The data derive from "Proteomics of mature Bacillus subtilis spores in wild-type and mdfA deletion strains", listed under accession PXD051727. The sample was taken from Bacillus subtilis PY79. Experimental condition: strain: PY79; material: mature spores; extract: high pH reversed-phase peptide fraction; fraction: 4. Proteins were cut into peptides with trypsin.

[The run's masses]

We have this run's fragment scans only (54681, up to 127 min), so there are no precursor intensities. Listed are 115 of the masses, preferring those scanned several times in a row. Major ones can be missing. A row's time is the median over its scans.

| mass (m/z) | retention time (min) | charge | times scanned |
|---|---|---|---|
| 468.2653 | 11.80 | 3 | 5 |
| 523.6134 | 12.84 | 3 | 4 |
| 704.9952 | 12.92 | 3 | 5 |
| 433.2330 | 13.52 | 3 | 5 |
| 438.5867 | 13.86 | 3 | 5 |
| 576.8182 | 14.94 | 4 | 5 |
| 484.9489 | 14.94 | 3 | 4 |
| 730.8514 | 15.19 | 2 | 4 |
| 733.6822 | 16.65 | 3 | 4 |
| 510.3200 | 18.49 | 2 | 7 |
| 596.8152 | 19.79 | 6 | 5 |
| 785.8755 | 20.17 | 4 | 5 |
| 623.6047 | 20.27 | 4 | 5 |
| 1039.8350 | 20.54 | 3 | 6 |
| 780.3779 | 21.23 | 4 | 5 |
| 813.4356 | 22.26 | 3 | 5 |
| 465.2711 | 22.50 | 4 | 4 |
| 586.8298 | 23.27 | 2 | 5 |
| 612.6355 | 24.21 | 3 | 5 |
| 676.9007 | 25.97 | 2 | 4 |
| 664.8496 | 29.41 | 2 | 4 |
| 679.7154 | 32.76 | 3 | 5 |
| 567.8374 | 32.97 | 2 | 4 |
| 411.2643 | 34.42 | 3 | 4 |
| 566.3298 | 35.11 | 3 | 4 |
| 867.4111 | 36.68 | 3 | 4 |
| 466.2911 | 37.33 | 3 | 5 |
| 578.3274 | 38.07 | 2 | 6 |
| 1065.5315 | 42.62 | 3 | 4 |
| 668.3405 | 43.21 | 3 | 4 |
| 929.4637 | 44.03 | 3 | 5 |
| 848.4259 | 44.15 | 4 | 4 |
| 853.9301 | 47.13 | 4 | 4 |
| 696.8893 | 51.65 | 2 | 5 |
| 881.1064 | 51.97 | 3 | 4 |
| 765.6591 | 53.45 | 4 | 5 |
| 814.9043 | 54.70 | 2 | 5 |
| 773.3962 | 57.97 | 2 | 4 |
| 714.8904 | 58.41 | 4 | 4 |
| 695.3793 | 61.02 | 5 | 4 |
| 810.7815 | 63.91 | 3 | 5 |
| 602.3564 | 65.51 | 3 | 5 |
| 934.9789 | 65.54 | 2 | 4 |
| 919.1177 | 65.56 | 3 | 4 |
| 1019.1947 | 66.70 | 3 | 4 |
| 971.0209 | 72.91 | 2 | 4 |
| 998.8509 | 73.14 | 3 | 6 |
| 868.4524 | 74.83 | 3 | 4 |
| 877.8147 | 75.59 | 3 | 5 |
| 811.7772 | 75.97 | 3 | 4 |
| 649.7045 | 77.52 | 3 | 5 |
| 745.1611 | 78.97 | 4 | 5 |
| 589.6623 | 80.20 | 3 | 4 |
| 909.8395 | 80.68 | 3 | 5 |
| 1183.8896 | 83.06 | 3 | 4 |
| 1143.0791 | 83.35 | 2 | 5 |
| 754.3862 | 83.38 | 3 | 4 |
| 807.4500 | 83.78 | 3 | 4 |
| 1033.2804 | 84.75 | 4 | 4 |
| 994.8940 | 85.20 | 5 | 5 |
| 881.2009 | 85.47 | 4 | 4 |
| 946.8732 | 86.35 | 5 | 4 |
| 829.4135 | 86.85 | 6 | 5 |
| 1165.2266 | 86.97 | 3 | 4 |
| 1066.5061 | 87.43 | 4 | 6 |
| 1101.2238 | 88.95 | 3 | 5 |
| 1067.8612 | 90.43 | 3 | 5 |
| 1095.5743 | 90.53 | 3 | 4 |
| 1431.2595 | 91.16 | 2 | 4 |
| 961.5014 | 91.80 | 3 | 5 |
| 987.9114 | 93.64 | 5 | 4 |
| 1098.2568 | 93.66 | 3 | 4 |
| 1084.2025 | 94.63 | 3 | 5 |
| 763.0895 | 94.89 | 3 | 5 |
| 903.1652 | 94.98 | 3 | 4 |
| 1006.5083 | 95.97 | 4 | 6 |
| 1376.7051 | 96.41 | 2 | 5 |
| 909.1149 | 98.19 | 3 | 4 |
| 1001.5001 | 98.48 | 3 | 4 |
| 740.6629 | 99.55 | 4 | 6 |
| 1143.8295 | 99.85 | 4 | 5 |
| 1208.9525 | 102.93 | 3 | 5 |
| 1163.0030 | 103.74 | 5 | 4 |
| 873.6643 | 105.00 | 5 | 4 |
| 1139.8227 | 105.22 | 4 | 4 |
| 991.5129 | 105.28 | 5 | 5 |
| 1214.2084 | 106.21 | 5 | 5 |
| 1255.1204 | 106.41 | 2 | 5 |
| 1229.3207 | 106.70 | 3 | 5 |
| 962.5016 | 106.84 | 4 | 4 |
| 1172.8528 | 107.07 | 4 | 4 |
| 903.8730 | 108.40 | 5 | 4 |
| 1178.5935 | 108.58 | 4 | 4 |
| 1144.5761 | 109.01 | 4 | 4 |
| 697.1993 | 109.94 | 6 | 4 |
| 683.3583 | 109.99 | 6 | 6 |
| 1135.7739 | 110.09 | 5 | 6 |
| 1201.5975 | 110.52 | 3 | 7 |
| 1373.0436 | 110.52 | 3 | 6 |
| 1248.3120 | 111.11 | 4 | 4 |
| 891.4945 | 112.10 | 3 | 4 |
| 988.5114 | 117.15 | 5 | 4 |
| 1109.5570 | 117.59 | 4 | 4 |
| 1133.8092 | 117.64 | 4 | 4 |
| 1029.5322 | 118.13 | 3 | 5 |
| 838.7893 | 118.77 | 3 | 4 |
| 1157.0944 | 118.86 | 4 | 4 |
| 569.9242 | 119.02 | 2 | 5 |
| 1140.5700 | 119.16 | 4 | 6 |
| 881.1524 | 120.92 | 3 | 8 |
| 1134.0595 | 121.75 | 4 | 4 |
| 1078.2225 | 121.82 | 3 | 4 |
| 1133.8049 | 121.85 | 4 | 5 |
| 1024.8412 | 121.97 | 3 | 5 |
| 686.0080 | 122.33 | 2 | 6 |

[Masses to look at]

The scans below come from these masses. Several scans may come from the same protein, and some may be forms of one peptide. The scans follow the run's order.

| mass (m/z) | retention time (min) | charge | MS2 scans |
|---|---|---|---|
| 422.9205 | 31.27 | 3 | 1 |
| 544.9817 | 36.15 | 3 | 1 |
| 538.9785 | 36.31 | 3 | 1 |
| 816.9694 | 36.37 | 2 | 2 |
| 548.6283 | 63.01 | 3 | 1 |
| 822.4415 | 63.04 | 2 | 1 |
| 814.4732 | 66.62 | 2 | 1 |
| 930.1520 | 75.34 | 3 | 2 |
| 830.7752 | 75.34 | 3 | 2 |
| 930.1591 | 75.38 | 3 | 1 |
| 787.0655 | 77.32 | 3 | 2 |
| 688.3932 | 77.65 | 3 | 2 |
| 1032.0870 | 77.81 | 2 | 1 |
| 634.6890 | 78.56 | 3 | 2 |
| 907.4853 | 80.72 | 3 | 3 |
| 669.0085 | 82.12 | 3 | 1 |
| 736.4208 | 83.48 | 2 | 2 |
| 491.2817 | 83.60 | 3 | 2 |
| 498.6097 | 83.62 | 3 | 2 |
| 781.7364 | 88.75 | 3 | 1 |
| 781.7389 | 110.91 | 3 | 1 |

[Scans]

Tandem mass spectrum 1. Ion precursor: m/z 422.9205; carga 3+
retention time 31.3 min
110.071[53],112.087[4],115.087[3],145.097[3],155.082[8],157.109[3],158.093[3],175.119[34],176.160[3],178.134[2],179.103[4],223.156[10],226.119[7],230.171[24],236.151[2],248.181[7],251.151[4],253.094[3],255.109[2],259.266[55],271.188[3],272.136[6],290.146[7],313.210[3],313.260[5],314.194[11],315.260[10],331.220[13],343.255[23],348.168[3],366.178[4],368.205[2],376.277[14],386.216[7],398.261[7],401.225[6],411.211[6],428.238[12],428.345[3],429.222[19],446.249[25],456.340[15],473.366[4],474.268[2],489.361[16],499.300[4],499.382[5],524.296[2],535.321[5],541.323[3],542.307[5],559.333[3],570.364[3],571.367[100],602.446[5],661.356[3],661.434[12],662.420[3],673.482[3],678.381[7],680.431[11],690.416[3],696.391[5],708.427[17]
First choice: [+229.1629]-LLDHIN[+0.9840]RR
Est. probability: 99%
Annotated peaks: [(175.119, "y1"), (331.220, "y2"), (446.249, "y3"), (559.333, "y4"), (696.391, "y5"), (343.255, "b1"), (456.340, "b2"), (571.367, "b3"), (708.427, "b4"), (157.109, "y1-H2O"), (158.093, "y1-NH3"), (313.210, "y2-H2O"), (314.194, "y2-NH3"), (428.238, "y3-H2O"), (429.222, "y3-NH3"), (541.323, "y4-H2O"), (542.307, "y4-NH3"), (690.416, "b4-H2O"), (315.260, "a1"), (428.345, "a2"), (680.431, "a4"), (223.156, "internal-HI-CO"), (251.151, "internal-HI"), (253.094, "internal-DH"), (272.136, "internal-N[+0.9840]R"), (366.178, "internal-LDH"), (110.071, "Imm-H"), (112.087, "Imm-R-NH3"), (230.171, "cleaved tag")]

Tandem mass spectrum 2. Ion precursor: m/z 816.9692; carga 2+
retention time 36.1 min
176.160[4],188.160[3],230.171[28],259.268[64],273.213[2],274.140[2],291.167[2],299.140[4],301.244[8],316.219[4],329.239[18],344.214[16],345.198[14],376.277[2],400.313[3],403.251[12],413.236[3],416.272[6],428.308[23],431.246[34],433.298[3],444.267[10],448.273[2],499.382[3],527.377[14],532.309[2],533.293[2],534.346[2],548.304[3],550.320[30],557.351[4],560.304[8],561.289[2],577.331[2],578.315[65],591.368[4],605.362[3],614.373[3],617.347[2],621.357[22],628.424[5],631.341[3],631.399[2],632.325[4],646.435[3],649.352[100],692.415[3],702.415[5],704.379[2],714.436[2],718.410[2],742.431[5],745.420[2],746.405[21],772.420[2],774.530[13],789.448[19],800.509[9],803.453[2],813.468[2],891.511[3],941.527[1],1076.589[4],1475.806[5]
First choice: [+229.1629]-DVIGQAQTGTGK[+229.1629]
Est. probability: 90%
Annotated peaks: [(376.277, "y1"), (433.298, "y2"), (534.346, "y3"), (591.368, "y4"), (692.415, "y5"), (891.511, "y7"), (1076.589, "y9"), (345.198, "b1"), (444.267, "b2"), (557.351, "b3"), (614.373, "b4"), (742.431, "b5"), (813.468, "b6"), (941.527, "b7"), (803.453, "y6-NH3"), (416.272, "a2"), (714.436, "a5"), (230.171, "cleaved tag")]

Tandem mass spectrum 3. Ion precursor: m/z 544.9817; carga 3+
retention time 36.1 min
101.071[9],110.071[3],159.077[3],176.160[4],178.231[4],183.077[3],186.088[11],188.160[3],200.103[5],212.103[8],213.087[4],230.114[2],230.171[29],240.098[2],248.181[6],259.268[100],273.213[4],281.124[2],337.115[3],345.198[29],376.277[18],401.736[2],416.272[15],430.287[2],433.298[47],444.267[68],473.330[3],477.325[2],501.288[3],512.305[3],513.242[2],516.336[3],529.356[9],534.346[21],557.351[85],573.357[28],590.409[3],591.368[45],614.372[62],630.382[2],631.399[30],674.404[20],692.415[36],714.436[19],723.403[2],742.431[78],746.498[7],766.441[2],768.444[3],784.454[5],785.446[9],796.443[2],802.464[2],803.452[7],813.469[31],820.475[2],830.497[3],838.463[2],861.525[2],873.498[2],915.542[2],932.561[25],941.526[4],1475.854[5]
The same neutral mass as scan 2, at another charge and at about the same time. Recurring here: scan 2's b5, b6, b7, y1, y2, y3, y4 and y5.
First choice: [+229.1629]-DVIGQAQTGTGK[+229.1629]
Est. probability: 99%
Annotated peaks: [(376.277, "y1"), (433.298, "y2"), (534.346, "y3"), (591.368, "y4"), (692.415, "y5"), (820.475, "y6"), (345.198, "b1"), (444.267, "b2"), (557.351, "b3"), (614.372, "b4"), (742.431, "b5"), (813.469, "b6"), (941.526, "b7"), (516.336, "y3-H2O"), (573.357, "y4-H2O"), (674.404, "y5-H2O"), (802.464, "y6-H2O"), (803.452, "y6-NH3"), (401.736, "y6-H2O++"), (873.498, "y7-H2O"), (501.288, "y8-H2O++"), (796.443, "b6-NH3"), (416.272, "a2"), (529.356, "a3"), (714.436, "a5"), (159.077, "internal-TG"), (186.088, "internal-GQ"), (200.103, "internal-QA"), (212.103, "internal-QT-H2O"), (230.114, "internal-QT"), (101.071, "Imm-Q"), (230.171, "cleaved tag")]

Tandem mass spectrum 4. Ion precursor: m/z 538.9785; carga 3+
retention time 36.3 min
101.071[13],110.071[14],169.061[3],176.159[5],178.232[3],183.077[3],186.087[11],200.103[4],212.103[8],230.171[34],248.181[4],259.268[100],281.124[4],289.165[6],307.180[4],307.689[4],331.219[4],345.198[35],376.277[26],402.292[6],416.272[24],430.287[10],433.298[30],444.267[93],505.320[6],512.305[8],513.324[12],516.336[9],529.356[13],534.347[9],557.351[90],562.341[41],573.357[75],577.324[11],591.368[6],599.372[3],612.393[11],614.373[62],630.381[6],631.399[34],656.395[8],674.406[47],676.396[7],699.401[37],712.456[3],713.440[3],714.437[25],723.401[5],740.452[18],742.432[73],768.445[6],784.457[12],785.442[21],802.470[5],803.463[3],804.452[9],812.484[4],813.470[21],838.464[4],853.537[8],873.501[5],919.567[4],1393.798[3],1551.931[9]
First choice: unknown

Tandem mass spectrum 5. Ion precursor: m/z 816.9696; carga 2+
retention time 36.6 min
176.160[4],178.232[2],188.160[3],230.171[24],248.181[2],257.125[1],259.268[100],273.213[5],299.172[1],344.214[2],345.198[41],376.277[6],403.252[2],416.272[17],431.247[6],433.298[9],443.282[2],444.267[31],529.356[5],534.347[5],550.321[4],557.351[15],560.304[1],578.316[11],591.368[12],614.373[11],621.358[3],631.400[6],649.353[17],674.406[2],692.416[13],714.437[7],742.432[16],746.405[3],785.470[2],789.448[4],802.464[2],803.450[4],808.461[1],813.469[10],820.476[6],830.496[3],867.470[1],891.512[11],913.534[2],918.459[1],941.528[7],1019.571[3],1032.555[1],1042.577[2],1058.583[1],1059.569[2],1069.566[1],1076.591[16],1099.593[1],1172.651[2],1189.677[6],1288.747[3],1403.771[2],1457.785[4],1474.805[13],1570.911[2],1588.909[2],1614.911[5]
Same precursor as scan 2. Shared peaks include scan 2's b7, y1, y2, y3, y4, y5, y7 and y9.
First choice: [+229.1629]-DVIGQAQTGTGK[+229.1629]
Est. probability: 99%
Annotated peaks: [(376.277, "y1"), (433.298, "y2"), (534.347, "y3"), (591.368, "y4"), (692.416, "y5"), (820.476, "y6"), (891.512, "y7"), (1019.571, "y8"), (1076.591, "y9"), (1189.677, "y10"), (1288.747, "y11"), (345.198, "b1"), (444.267, "b2"), (557.351, "b3"), (614.373, "b4"), (742.432, "b5"), (813.469, "b6"), (941.528, "b7"), (1042.577, "b8"), (1099.593, "b9"), (674.406, "y5-H2O"), (802.464, "y6-H2O"), (803.450, "y6-NH3"), (1058.583, "y9-H2O"), (1059.569, "y9-NH3"), (1172.651, "y10-NH3"), (416.272, "a2"), (529.356, "a3"), (714.437, "a5"), (785.470, "a6"), (913.534, "a7"), (808.461, "precursor-NH3++"), (257.125, "internal-GQA"), (299.172, "internal-IGQ"), (230.171, "cleaved tag")]

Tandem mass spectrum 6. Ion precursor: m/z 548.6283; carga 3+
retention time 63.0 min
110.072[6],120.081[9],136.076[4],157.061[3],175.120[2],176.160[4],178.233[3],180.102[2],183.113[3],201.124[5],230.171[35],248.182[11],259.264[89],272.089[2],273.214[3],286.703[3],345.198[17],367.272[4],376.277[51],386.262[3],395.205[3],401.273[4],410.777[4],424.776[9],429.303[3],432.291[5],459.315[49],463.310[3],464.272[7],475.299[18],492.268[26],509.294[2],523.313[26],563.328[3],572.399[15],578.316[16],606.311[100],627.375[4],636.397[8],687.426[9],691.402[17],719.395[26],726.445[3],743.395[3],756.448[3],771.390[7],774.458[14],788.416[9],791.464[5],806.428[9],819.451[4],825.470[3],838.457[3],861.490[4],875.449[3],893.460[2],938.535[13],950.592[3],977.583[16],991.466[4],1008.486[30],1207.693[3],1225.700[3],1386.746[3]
First choice: [+229.1629]-DFNLSSDLM[+15.9949]K[+229.1629]
Est. probability: 99%
Annotated peaks: [(376.277, "y1"), (523.313, "y2"), (636.397, "y3"), (838.457, "y5"), (345.198, "b1"), (492.268, "b2"), (606.311, "b3"), (719.395, "b4"), (806.428, "b5"), (893.460, "b6"), (1008.486, "b7"), (459.315, "y2-CH4SO"), (572.399, "y3-CH4SO"), (687.426, "y4-CH4SO"), (774.458, "y5-CH4SO"), (861.490, "y6-CH4SO"), (788.416, "b5-H2O"), (875.449, "b6-H2O"), (991.466, "b7-NH3"), (464.272, "a2"), (578.316, "a3"), (691.402, "a4"), (183.113, "internal-LS-H2O"), (201.124, "internal-LS"), (120.081, "Imm-F"), (230.171, "cleaved tag")]

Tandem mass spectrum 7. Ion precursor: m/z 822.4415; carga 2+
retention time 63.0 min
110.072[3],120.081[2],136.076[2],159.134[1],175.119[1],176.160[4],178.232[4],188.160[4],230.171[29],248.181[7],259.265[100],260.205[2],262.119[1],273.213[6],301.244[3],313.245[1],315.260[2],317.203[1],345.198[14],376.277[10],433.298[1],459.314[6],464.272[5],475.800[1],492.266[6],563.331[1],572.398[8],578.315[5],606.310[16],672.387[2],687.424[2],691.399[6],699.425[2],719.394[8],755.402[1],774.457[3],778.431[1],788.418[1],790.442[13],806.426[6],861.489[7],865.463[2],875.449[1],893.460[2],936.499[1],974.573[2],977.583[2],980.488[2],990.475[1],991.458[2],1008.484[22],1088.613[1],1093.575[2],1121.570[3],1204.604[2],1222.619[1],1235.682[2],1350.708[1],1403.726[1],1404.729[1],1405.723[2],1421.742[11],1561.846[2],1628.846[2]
Same neutral mass as scan 6, at another charge and at about the same time. Recurring here: that scan's b1, b2, b3, b4, b5, b6, b7 and y1.
First choice: [+229.1629]-DFNLSSDLM[+15.9949]K[+229.1629]
Est. probability: 99%
Annotated peaks: [(376.277, "y1"), (345.198, "b1"), (492.266, "b2"), (606.310, "b3"), (719.394, "b4"), (806.426, "b5"), (893.460, "b6"), (1008.484, "b7"), (1121.570, "b8"), (459.314, "y2-CH4SO"), (572.398, "y3-CH4SO"), (687.424, "y4-CH4SO"), (774.457, "y5-CH4SO"), (861.489, "y6-CH4SO"), (974.573, "y7-CH4SO"), (1088.613, "y8-CH4SO"), (1235.682, "y9-CH4SO"), (788.418, "b5-H2O"), (875.449, "b6-H2O"), (990.475, "b7-H2O"), (991.458, "b7-NH3"), (1204.604, "b9-CH4SO"), (317.203, "a1"), (464.272, "a2"), (578.315, "a3"), (691.399, "a4"), (778.431, "a5"), (865.463, "a6"), (980.488, "a7"), (1093.575, "a8"), (790.442, "precursor-CH4SO++"), (120.081, "Imm-F"), (230.171, "cleaved tag")]

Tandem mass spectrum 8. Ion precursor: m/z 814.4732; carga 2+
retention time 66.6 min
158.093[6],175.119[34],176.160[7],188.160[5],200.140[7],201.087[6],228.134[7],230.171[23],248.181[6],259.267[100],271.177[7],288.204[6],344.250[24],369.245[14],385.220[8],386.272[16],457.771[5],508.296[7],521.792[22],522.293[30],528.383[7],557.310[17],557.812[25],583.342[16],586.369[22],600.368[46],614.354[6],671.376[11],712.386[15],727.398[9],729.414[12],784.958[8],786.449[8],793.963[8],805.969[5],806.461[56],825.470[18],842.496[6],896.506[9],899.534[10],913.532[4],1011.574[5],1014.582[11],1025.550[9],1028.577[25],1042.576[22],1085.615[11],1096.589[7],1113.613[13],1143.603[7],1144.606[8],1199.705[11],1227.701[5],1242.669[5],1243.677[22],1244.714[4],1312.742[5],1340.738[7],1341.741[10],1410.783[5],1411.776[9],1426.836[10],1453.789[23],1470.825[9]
First choice: [+229.1629]-RVDELAEALNLR
Est. probability: 99%
Annotated peaks: [(175.119, "y1"), (288.204, "y2"), (586.369, "y5"), (786.449, "y7"), (899.534, "y8"), (1028.577, "y9"), (1143.603, "y10"), (1242.669, "y11"), (386.272, "b1"), (600.368, "b3"), (729.414, "b4"), (842.496, "b5"), (913.532, "b6"), (1042.576, "b7"), (521.792, "b7++"), (1113.613, "b8"), (557.310, "b8++"), (1340.738, "b10"), (158.093, "y1-NH3"), (271.177, "y2-NH3"), (385.220, "y3-NH3"), (583.342, "b3-NH3"), (712.386, "b4-NH3"), (825.470, "b5-NH3"), (896.506, "b6-NH3"), (1025.550, "b7-NH3"), (1096.589, "b8-NH3"), (1014.582, "a7"), (1085.615, "a8"), (1312.742, "a10"), (200.140, "internal-LN-CO"), (201.087, "internal-AE"), (228.134, "internal-LN"), (230.171, "cleaved tag"), (1144.606, "y10 isotope"), (1341.741, "b10 isotope")]

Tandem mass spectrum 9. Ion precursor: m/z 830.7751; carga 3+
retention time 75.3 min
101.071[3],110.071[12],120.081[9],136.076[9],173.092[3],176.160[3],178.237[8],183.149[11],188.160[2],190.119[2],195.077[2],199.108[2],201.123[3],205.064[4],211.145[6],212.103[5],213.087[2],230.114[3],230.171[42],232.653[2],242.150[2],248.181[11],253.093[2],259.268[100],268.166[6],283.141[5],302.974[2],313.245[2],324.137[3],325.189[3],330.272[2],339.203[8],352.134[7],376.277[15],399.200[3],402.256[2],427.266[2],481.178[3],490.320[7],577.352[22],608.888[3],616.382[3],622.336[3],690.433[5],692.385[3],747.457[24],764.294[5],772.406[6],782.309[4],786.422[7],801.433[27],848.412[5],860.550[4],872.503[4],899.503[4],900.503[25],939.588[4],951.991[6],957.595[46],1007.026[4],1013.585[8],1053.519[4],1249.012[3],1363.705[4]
First choice: M[+15.9949]GFEEATPIQAQTIPLGLSNK[+229.1629]
Est. probability: 99%
Annotated peaks: [(376.277, "y1"), (490.320, "y2"), (577.352, "y3"), (690.433, "y4"), (747.457, "y5"), (860.550, "y6"), (957.595, "y7"), (205.064, "b2"), (352.134, "b3"), (481.178, "b4"), (782.309, "b7"), (939.588, "y7-H2O"), (764.294, "b7-H2O"), (324.137, "a3"), (268.166, "internal-PLG"), (339.203, "internal-PIQ"), (101.071, "Imm-Q"), (120.081, "Imm-F"), (230.171, "cleaved tag")]

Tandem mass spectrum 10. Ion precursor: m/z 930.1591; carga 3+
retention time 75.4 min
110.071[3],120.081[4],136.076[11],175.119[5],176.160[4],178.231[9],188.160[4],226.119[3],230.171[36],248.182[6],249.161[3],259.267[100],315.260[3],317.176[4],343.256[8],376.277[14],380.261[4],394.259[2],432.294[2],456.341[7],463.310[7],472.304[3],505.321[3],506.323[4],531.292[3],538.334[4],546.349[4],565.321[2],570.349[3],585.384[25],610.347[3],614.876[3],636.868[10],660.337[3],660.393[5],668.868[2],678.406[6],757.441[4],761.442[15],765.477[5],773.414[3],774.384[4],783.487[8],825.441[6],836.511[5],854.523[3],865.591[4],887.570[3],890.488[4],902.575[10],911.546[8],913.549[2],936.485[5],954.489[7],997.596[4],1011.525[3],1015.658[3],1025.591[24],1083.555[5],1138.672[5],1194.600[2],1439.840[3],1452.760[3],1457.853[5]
First choice: [+229.1629]-AK[+229.1629]EM[+15.9949]TVSN[+0.9840]IQQFYLEVQER
Est. probability: 80%
Runners-up: other (20%)
Annotated peaks: [(175.119, "y1"), (531.292, "y4"), (660.337, "y5"), (773.414, "y6"), (936.485, "y7"), (1083.555, "y8"), (1452.760, "y11"), (394.259, "b3++"), (668.868, "b8++"), (120.081, "Imm-F"), (136.076, "Imm-Y"), (230.171, "cleaved tag")]

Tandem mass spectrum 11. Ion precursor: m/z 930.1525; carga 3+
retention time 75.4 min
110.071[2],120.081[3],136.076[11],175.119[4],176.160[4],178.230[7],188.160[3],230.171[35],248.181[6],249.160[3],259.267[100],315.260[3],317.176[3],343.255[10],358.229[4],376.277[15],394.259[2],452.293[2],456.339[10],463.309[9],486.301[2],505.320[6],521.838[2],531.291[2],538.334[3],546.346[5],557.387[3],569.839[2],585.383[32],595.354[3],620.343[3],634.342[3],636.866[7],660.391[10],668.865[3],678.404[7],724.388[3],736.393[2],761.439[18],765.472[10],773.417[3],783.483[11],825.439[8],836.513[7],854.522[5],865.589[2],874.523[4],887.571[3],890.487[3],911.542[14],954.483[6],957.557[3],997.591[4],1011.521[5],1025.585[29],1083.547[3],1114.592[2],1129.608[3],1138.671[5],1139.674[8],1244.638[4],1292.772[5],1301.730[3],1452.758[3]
First choice: [+229.1629]-AK[+229.1629]EM[+15.9949]TVSN[+0.9840]IQQFYLEVQER
Est. probability: 50%
Runners-up: other (50%)
Annotated peaks: [(175.119, "y1"), (531.291, "y4"), (773.417, "y6"), (1083.547, "y8"), (1452.758, "y11"), (1244.638, "y18++"), (394.259, "b3++"), (668.865, "b8++"), (1129.608, "b15++"), (120.081, "Imm-F"), (136.076, "Imm-Y"), (230.171, "cleaved tag")]

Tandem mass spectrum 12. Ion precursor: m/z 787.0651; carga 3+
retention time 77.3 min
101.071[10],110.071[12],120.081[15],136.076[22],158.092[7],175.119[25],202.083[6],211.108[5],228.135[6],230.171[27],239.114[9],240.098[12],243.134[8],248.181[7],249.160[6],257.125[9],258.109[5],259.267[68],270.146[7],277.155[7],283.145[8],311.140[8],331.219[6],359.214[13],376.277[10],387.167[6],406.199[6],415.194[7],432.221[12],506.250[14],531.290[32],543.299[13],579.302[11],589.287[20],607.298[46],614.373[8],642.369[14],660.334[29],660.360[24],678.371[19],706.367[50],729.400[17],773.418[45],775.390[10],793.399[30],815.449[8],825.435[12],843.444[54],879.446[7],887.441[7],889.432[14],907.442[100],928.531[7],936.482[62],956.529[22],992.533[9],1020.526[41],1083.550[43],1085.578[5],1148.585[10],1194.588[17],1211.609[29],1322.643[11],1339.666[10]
First choice: [+229.1629]-EM[+15.9949]TVSNIQQFYLEVQER
Est. probability: 99%
Annotated peaks: [(175.119, "y1"), (432.221, "y3"), (531.290, "y4"), (660.334, "y5"), (773.418, "y6"), (936.482, "y7"), (1083.550, "y8"), (1211.609, "y9"), (1339.666, "y10"), (359.214, "b1"), (506.250, "b2"), (607.298, "b3"), (706.367, "b4"), (793.399, "b5"), (907.442, "b6"), (1020.526, "b7"), (1148.585, "b8"), (158.092, "y1-NH3"), (415.194, "y3-NH3"), (1194.588, "y9-NH3"), (1322.643, "y10-NH3"), (543.299, "b3-CH4SO"), (589.287, "b3-H2O"), (642.369, "b4-CH4SO"), (729.400, "b5-CH4SO"), (775.390, "b5-H2O"), (843.444, "b6-CH4SO"), (889.432, "b6-H2O"), (956.529, "b7-CH4SO"), (331.219, "a1"), (579.302, "a3"), (678.371, "a4"), (879.446, "a6"), (992.533, "a7"), (202.083, "internal-SN"), (228.135, "internal-NI"), (240.098, "internal-QE-H2O"), (243.134, "internal-LE"), (249.160, "internal-YL-CO"), (257.125, "internal-QQ"), (258.109, "internal-QE"), (277.155, "internal-YL"), (283.145, "internal-FY-CO"), (311.140, "internal-FY"), (406.199, "internal-YLE"), (101.071, "Imm-Q"), (120.081, "Imm-F"), (136.076, "Imm-Y"), (230.171, "cleaved tag")]

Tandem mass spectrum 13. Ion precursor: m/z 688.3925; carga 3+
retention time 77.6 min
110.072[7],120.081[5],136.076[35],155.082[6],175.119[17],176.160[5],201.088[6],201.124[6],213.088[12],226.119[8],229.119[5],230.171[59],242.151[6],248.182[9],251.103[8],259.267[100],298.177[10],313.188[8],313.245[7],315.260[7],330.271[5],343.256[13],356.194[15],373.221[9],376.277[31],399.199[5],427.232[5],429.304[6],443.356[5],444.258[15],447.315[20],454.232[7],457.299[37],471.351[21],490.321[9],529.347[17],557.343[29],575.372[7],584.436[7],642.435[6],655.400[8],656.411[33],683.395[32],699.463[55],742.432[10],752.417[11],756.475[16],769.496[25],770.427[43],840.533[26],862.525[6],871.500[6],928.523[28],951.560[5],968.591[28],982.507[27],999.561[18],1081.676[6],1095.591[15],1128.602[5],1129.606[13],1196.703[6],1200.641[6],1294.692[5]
First choice: [+229.1629]-INPESPN[+0.9840]IQAIVIAPTR
Est. probability: 99%
Annotated peaks: [(175.119, "y1"), (373.221, "y3"), (444.258, "y4"), (557.343, "y5"), (656.411, "y6"), (769.496, "y7"), (840.533, "y8"), (968.591, "y9"), (1081.676, "y10"), (1196.703, "y11"), (343.256, "b1"), (457.299, "b2"), (683.395, "b4"), (770.427, "b5"), (982.507, "b7"), (1095.591, "b8"), (1294.692, "b10"), (356.194, "y3-NH3"), (427.232, "y4-NH3"), (951.560, "y9-NH3"), (752.417, "b5-H2O"), (315.260, "a1"), (429.304, "a2"), (655.400, "a4"), (742.432, "a5"), (201.124, "internal-N[+0.9840]I-CO"), (213.088, "internal-PN[+0.9840]"), (229.119, "internal-N[+0.9840]I"), (242.151, "internal-IQ"), (313.188, "internal-IQA"), (454.232, "internal-PN[+0.9840]IQ"), (230.171, "cleaved tag")]

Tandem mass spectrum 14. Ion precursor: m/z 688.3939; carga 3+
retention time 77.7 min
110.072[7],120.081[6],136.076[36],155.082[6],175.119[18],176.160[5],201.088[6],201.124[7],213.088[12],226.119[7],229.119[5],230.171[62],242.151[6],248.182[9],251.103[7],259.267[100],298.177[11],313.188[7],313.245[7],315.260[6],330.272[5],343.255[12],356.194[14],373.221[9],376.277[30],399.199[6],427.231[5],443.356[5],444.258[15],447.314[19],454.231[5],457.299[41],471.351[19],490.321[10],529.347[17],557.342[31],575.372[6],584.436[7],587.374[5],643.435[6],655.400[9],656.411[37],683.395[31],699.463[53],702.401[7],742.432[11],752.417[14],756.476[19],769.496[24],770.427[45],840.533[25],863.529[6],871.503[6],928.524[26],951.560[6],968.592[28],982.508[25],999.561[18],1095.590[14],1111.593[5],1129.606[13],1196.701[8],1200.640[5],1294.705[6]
The same precursor as scan 13 and at about the same time. Recurring here: that scan's y3, y4, y5, y6, y7, y8, y9 and y11.
First choice: [+229.1629]-INPESPN[+0.9840]IQAIVIAPTR
Est. probability: 98%
Annotated peaks: [(175.119, "y1"), (373.221, "y3"), (444.258, "y4"), (557.342, "y5"), (656.411, "y6"), (769.496, "y7"), (840.533, "y8"), (968.592, "y9"), (1196.701, "y11"), (343.255, "b1"), (457.299, "b2"), (683.395, "b4"), (770.427, "b5"), (982.508, "b7"), (1095.590, "b8"), (356.194, "y3-NH3"), (427.231, "y4-NH3"), (951.560, "y9-NH3"), (752.417, "b5-H2O"), (315.260, "a1"), (655.400, "a4"), (742.432, "a5"), (313.188, "internal-IQA"), (454.231, "internal-PN[+0.9840]IQ"), (230.171, "cleaved tag")]

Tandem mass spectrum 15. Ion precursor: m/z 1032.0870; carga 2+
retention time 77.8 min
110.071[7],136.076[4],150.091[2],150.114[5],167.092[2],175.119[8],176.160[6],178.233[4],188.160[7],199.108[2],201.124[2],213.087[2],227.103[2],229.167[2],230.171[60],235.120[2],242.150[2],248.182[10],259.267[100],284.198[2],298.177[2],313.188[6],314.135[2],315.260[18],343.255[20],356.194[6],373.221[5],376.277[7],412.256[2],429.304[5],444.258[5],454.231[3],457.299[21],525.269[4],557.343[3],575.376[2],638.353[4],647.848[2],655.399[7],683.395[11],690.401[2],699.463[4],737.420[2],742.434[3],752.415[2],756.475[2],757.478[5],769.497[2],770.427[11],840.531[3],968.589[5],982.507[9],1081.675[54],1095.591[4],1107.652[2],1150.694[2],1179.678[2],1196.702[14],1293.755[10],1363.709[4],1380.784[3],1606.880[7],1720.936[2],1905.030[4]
The same neutral mass as scan 14, in a different charge state and at about the same time. The peaks in common include that scan's y1, y3, y4, y5, y7, y8, y9 and y11.
First choice: [+229.1629]-INPESPN[+0.9840]IQAIVIAPTR
Est. probability: 99%
Annotated peaks: [(175.119, "y1"), (373.221, "y3"), (444.258, "y4"), (557.343, "y5"), (769.497, "y7"), (840.531, "y8"), (968.589, "y9"), (1081.675, "y10"), (1196.702, "y11"), (1293.755, "y12"), (1380.784, "y13"), (1606.880, "y15"), (1720.936, "y16"), (343.255, "b1"), (457.299, "b2"), (683.395, "b4"), (770.427, "b5"), (982.507, "b7"), (1095.591, "b8"), (356.194, "y3-NH3"), (412.256, "y8-NH3++"), (1179.678, "y11-NH3"), (752.415, "b5-H2O"), (315.260, "a1"), (429.304, "a2"), (655.399, "a4"), (742.434, "a5"), (199.108, "internal-PT"), (213.087, "internal-PN[+0.9840]"), (227.103, "internal-PE"), (242.150, "internal-IQ"), (284.198, "internal-AIV"), (313.188, "internal-IQA"), (314.135, "internal-PES"), (454.231, "internal-PN[+0.9840]IQ"), (525.269, "internal-PN[+0.9840]IQA"), (638.353, "internal-PN[+0.9840]IQAI"), (230.171, "cleaved tag")]

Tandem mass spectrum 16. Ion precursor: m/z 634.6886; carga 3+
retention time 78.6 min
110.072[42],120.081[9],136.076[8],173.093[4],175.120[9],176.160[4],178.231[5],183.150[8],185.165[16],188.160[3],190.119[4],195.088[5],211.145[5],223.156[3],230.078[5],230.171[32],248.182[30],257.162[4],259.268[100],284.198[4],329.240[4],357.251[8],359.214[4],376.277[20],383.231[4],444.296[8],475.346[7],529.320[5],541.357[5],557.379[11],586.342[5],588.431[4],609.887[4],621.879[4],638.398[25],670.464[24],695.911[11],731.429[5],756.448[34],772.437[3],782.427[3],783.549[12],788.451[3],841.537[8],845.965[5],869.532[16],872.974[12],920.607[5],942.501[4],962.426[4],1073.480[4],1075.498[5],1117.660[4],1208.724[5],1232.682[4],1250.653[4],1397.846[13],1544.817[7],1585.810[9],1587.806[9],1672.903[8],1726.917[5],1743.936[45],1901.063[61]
First choice: no reliable match

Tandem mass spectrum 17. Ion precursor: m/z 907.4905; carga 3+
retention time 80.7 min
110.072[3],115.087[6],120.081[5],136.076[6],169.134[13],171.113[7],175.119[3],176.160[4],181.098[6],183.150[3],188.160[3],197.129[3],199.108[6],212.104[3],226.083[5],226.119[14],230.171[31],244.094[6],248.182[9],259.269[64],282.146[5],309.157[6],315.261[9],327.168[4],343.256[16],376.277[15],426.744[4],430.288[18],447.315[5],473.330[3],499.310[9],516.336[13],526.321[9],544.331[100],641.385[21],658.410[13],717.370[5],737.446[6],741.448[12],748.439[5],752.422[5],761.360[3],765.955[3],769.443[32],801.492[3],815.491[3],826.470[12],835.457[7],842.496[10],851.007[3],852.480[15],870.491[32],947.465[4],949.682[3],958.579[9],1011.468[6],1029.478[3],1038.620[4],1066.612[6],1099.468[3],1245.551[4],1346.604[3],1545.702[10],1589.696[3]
First choice: [+229.1629]-M[+15.9949]GFEEATPIQAQTIPLGLSN[+0.9840]K[+229.1629]
Est. probability: 45%
Runners-up: other (55%)
Annotated peaks: [(376.277, "y1"), (748.439, "y5"), (958.579, "y7"), (1011.468, "b7"), (947.465, "b7-CH4SO"), (120.081, "Imm-F"), (230.171, "cleaved tag")]

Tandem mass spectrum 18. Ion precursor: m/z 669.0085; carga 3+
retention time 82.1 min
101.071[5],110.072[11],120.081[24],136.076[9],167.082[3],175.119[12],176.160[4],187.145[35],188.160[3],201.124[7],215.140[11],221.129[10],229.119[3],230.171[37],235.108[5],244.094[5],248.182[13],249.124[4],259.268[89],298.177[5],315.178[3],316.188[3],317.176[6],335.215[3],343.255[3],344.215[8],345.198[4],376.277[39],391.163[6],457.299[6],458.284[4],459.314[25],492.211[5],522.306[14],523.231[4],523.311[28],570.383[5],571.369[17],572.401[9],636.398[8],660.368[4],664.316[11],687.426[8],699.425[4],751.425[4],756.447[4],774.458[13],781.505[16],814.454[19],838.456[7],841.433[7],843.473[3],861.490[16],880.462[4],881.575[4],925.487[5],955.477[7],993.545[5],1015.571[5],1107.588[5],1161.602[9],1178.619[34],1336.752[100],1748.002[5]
Against scan 6, this peptide measures about 361.14 Da heavier. Recurring here: that scan's y1, y2, y3 and y5.
First choice: TITFQDFNLSSDLM[+15.9949]K[+229.1629]
Est. probability: 99%
Annotated peaks: [(376.277, "y1"), (523.311, "y2"), (636.398, "y3"), (751.425, "y4"), (838.456, "y5"), (925.487, "y6"), (215.140, "b2"), (316.188, "b3"), (459.314, "y2-CH4SO"), (572.401, "y3-CH4SO"), (687.426, "y4-CH4SO"), (774.458, "y5-CH4SO"), (861.490, "y6-CH4SO"), (298.177, "b3-H2O"), (187.145, "a2"), (391.163, "internal-FQD"), (492.211, "internal-TFQD"), (101.071, "Imm-Q"), (120.081, "Imm-F"), (230.171, "cleaved tag")]

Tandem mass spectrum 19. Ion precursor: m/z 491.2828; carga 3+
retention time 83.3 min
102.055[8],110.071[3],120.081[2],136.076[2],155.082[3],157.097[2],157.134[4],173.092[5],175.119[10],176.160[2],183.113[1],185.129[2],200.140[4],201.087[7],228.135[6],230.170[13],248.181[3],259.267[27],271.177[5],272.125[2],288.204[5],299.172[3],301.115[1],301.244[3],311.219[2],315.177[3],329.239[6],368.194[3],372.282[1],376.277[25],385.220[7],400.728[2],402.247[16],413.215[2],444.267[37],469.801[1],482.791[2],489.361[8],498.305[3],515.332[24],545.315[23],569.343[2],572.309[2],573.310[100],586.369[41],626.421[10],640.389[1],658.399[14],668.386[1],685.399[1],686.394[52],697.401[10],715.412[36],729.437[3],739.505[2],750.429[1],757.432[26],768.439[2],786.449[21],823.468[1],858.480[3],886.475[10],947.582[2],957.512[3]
Against scan 8, this peptide measures about 156.11 Da lighter. Recurring here: that scan's y1, y2, y5 and y7. Moved by the same mass: that scan's b3 to 444.267 (b2 here), b4 to 573.310 (b3 here), b5 to 686.394 (b4 here), b6 to 757.432 (b5 here), b7 to 886.475 (b6 here).
First choice: [+229.1629]-VDELAEALNLR
Est. probability: 99%
Annotated peaks: [(175.119, "y1"), (288.204, "y2"), (402.247, "y3"), (515.332, "y4"), (586.369, "y5"), (715.412, "y6"), (786.449, "y7"), (572.309, "y10++"), (329.239, "b1"), (444.267, "b2"), (573.310, "b3"), (686.394, "b4"), (757.432, "b5"), (886.475, "b6"), (957.512, "b7"), (271.177, "y2-NH3"), (385.220, "y3-NH3"), (498.305, "y4-NH3"), (569.343, "y5-NH3"), (697.401, "y6-H2O"), (768.439, "y7-H2O"), (668.386, "b4-H2O"), (301.244, "a1"), (545.315, "a3"), (658.399, "a4"), (729.437, "a5"), (858.480, "a6"), (157.134, "internal-LA-CO"), (173.092, "internal-AE-CO"), (185.129, "internal-LA"), (200.140, "internal-LN-CO"), (201.087, "internal-AE"), (228.135, "internal-LN"), (272.125, "internal-AEA"), (299.172, "internal-ALN"), (102.055, "Imm-E"), (230.170, "cleaved tag")]

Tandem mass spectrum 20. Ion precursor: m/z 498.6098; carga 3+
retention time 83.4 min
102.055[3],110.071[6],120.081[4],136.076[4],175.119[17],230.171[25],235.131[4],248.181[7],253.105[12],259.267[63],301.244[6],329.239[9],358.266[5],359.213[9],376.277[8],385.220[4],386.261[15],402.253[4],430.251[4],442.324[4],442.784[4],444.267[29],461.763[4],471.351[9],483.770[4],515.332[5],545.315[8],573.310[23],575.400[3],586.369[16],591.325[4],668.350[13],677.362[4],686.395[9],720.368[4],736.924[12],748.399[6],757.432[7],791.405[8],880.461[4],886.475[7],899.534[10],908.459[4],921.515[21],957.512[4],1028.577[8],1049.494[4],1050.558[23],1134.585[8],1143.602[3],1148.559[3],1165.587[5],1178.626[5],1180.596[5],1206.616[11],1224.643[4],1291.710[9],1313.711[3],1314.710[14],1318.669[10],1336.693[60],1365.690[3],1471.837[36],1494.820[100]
Against scan 19, the neutral mass is about 21.98 Da heavier. Shared peaks include that scan's b1, b2, b3, b4, b5, y1, y4 and y5. Shifted by that mass: scan 19's b6 to 908.459.
First choice: [+229.1629]-VDELAEALNLR + a sodium ion in place of a proton (+21.982 Da) (site open)
Est. probability: 90%
Annotated peaks: [(175.119, "y1"), (515.332, "y4"), (586.369, "y5"), (921.515, "y8"), (1050.558, "y9"), (1165.587, "y10"), (329.239, "b1"), (444.267, "b2"), (573.310, "b3"), (686.395, "b4"), (757.432, "b5"), (908.459, "b6"), (1206.616, "b9"), (385.220, "y3-NH3"), (720.368, "y6-NH3"), (791.405, "y7-NH3"), (1148.559, "y10-NH3"), (301.244, "a1"), (545.315, "a3"), (880.461, "a6"), (1178.626, "a9"), (102.055, "Imm-E"), (230.171, "cleaved tag")]

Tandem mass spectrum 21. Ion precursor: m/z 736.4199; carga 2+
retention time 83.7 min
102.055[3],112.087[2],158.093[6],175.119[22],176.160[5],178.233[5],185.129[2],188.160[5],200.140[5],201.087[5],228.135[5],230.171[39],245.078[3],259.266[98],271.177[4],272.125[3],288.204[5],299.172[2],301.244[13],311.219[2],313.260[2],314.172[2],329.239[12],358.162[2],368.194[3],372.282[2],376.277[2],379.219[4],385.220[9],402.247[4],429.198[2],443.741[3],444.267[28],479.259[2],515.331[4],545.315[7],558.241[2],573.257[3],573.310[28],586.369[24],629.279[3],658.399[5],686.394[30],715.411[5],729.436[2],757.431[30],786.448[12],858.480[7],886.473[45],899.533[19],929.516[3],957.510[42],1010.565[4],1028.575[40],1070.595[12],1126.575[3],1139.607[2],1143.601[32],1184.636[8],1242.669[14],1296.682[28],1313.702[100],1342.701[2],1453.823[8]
Same neutral mass as scan 19, in a different charge state and at about the same time. The peaks in common include that scan's b7, y1, y2, y3, y4, y5, y6 and y7.
First choice: [+229.1629]-VDELAEALNLR
Est. probability: 99%
Annotated peaks: [(175.119, "y1"), (288.204, "y2"), (402.247, "y3"), (515.331, "y4"), (586.369, "y5"), (715.411, "y6"), (786.448, "y7"), (899.533, "y8"), (1028.575, "y9"), (1143.601, "y10"), (329.239, "b1"), (444.267, "b2"), (573.310, "b3"), (686.394, "b4"), (757.431, "b5"), (886.473, "b6"), (957.510, "b7"), (1070.595, "b8"), (1184.636, "b9"), (158.093, "y1-NH3"), (271.177, "y2-NH3"), (385.220, "y3-NH3"), (1010.565, "y9-H2O"), (1126.575, "y10-NH3"), (301.244, "a1"), (545.315, "a3"), (658.399, "a4"), (729.436, "a5"), (858.480, "a6"), (929.516, "a7"), (185.129, "internal-LA"), (200.140, "internal-LN-CO"), (201.087, "internal-AE"), (228.135, "internal-LN"), (245.078, "internal-DE"), (272.125, "internal-AEA"), (299.172, "internal-ALN"), (314.172, "internal-ELA"), (358.162, "internal-DEL"), (429.198, "internal-DELA"), (102.055, "Imm-E"), (112.087, "Imm-R-NH3"), (230.171, "cleaved tag")]

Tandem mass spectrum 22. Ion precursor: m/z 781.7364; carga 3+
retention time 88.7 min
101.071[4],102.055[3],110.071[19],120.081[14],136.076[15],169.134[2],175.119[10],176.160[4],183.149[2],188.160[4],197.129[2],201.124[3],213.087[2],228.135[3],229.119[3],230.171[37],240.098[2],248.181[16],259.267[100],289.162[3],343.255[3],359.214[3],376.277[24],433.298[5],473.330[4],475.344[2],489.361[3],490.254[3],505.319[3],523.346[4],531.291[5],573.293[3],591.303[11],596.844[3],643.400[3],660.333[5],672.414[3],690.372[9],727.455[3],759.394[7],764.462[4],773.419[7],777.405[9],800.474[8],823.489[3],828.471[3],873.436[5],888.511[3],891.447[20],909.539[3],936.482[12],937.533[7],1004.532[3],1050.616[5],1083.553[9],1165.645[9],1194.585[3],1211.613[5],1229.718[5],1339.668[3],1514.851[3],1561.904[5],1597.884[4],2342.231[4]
Relative to scan 12, this peptide measures about 15.99 Da lighter. Shared peaks include scan 12's y1, y4, y5, y6, y7, y8, y9 and y10. Moved by the same mass: scan 12's b2 to 490.254, b3 to 591.303, b4 to 690.372, b5 to 777.405, b6 to 891.447.
First choice: [+229.1629]-EMTVSNIQQFYLEVQER
Est. probability: 99%
Annotated peaks: [(175.119, "y1"), (531.291, "y4"), (660.333, "y5"), (773.419, "y6"), (936.482, "y7"), (1083.553, "y8"), (1211.613, "y9"), (1339.668, "y10"), (359.214, "b1"), (490.254, "b2"), (591.303, "b3"), (690.372, "b4"), (777.405, "b5"), (891.447, "b6"), (1004.532, "b7"), (1194.585, "y9-NH3"), (573.293, "b3-H2O"), (759.394, "b5-H2O"), (873.436, "b6-H2O"), (101.071, "Imm-Q"), (102.055, "Imm-E"), (120.081, "Imm-F"), (136.076, "Imm-Y"), (230.171, "cleaved tag")]

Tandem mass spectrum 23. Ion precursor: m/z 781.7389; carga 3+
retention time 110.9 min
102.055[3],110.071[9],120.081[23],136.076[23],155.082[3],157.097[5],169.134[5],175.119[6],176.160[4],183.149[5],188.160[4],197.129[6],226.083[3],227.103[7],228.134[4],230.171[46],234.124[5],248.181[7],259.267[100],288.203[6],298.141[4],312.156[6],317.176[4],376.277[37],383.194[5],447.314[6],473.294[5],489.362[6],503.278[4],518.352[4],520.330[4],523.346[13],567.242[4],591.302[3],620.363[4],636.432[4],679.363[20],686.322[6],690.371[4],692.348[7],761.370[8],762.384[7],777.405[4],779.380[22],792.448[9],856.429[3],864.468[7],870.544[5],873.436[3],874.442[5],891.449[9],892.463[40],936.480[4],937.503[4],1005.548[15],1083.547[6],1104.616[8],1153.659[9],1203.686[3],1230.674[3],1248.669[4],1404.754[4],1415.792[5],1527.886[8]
The same precursor as scan 22, but 22 min later. Recurring here: that scan's b3, b4, b5, b6, y1, y7 and y8.
First choice: [+229.1629]-EMTVSNIQQFYLEVQER
Est. probability: 90%
Annotated peaks: [(175.119, "y1"), (936.480, "y7"), (1083.547, "y8"), (591.302, "b3"), (690.371, "b4"), (777.405, "b5"), (891.449, "b6"), (873.436, "b6-H2O"), (102.055, "Imm-E"), (120.081, "Imm-F"), (136.076, "Imm-Y"), (230.171, "cleaved tag")]

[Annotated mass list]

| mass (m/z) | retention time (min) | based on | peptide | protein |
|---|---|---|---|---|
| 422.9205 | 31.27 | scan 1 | [+229.1629]-LLDHIN[+0.9840]RR | cshA |
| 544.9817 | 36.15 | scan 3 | [+229.1629]-DVIGQAQTGTGK[+229.1629] | cshA |
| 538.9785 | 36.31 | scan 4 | unknown | - |
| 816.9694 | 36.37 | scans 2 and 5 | [+229.1629]-DVIGQAQTGTGK[+229.1629] | cshA |
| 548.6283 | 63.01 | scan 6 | [+229.1629]-DFNLSSDLM[+15.9949]K[+229.1629] | cshA |
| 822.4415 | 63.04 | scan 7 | [+229.1629]-DFNLSSDLM[+15.9949]K[+229.1629] | cshA |
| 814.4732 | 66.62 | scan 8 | [+229.1629]-RVDELAEALNLR | cshA |
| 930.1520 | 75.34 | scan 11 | [+229.1629]-AK[+229.1629]EM[+15.9949]TVSN[+0.9840]IQQFYLEVQER (only a guess) | cshA, if the peptide is right |
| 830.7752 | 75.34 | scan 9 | M[+15.9949]GFEEATPIQAQTIPLGLSNK[+229.1629] | cshA |
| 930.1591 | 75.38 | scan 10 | [+229.1629]-AK[+229.1629]EM[+15.9949]TVSN[+0.9840]IQQFYLEVQER (uncertain) | cshA, if the peptide is right |
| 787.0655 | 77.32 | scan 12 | [+229.1629]-EM[+15.9949]TVSNIQQFYLEVQER | cshA |
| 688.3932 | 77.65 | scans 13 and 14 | [+229.1629]-INPESPN[+0.9840]IQAIVIAPTR | cshA |
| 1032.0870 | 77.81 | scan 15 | [+229.1629]-INPESPN[+0.9840]IQAIVIAPTR | cshA |
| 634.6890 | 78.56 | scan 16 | unknown | - |
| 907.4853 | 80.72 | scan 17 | [+229.1629]-M[+15.9949]GFEEATPIQAQTIPLGLSN[+0.9840]K[+229.1629] (only a guess) | cshA, if the peptide is right |
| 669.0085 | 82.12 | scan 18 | TITFQDFNLSSDLM[+15.9949]K[+229.1629] | cshA |
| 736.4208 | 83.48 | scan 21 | [+229.1629]-VDELAEALNLR | cshA |
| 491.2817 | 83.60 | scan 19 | [+229.1629]-VDELAEALNLR | cshA |
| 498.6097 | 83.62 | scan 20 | [+229.1629]-VDELAEALNLR, carrying a sodium ion in place of a proton (+21.982 Da) at an undetermined site | cshA |
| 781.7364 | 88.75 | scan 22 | [+229.1629]-EMTVSNIQQFYLEVQER | cshA |
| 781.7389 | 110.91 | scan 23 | [+229.1629]-EMTVSNIQQFYLEVQER | cshA |

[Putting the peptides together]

- Scans 1, 2, 3, 5, 6, 7, 8, 9, 12, 13, 14, 15, 18, 19, 20, 21, 22 and 23: 9 peptides of DEAD-box ATP-dependent RNA helicase CshA (cshA, P96614). These scans cover residues 2-16, 21-53, 65-81, 132-139, 210-226 and 253-264 of its 494 residues. Scans 10, 11 and 17 may belong here too.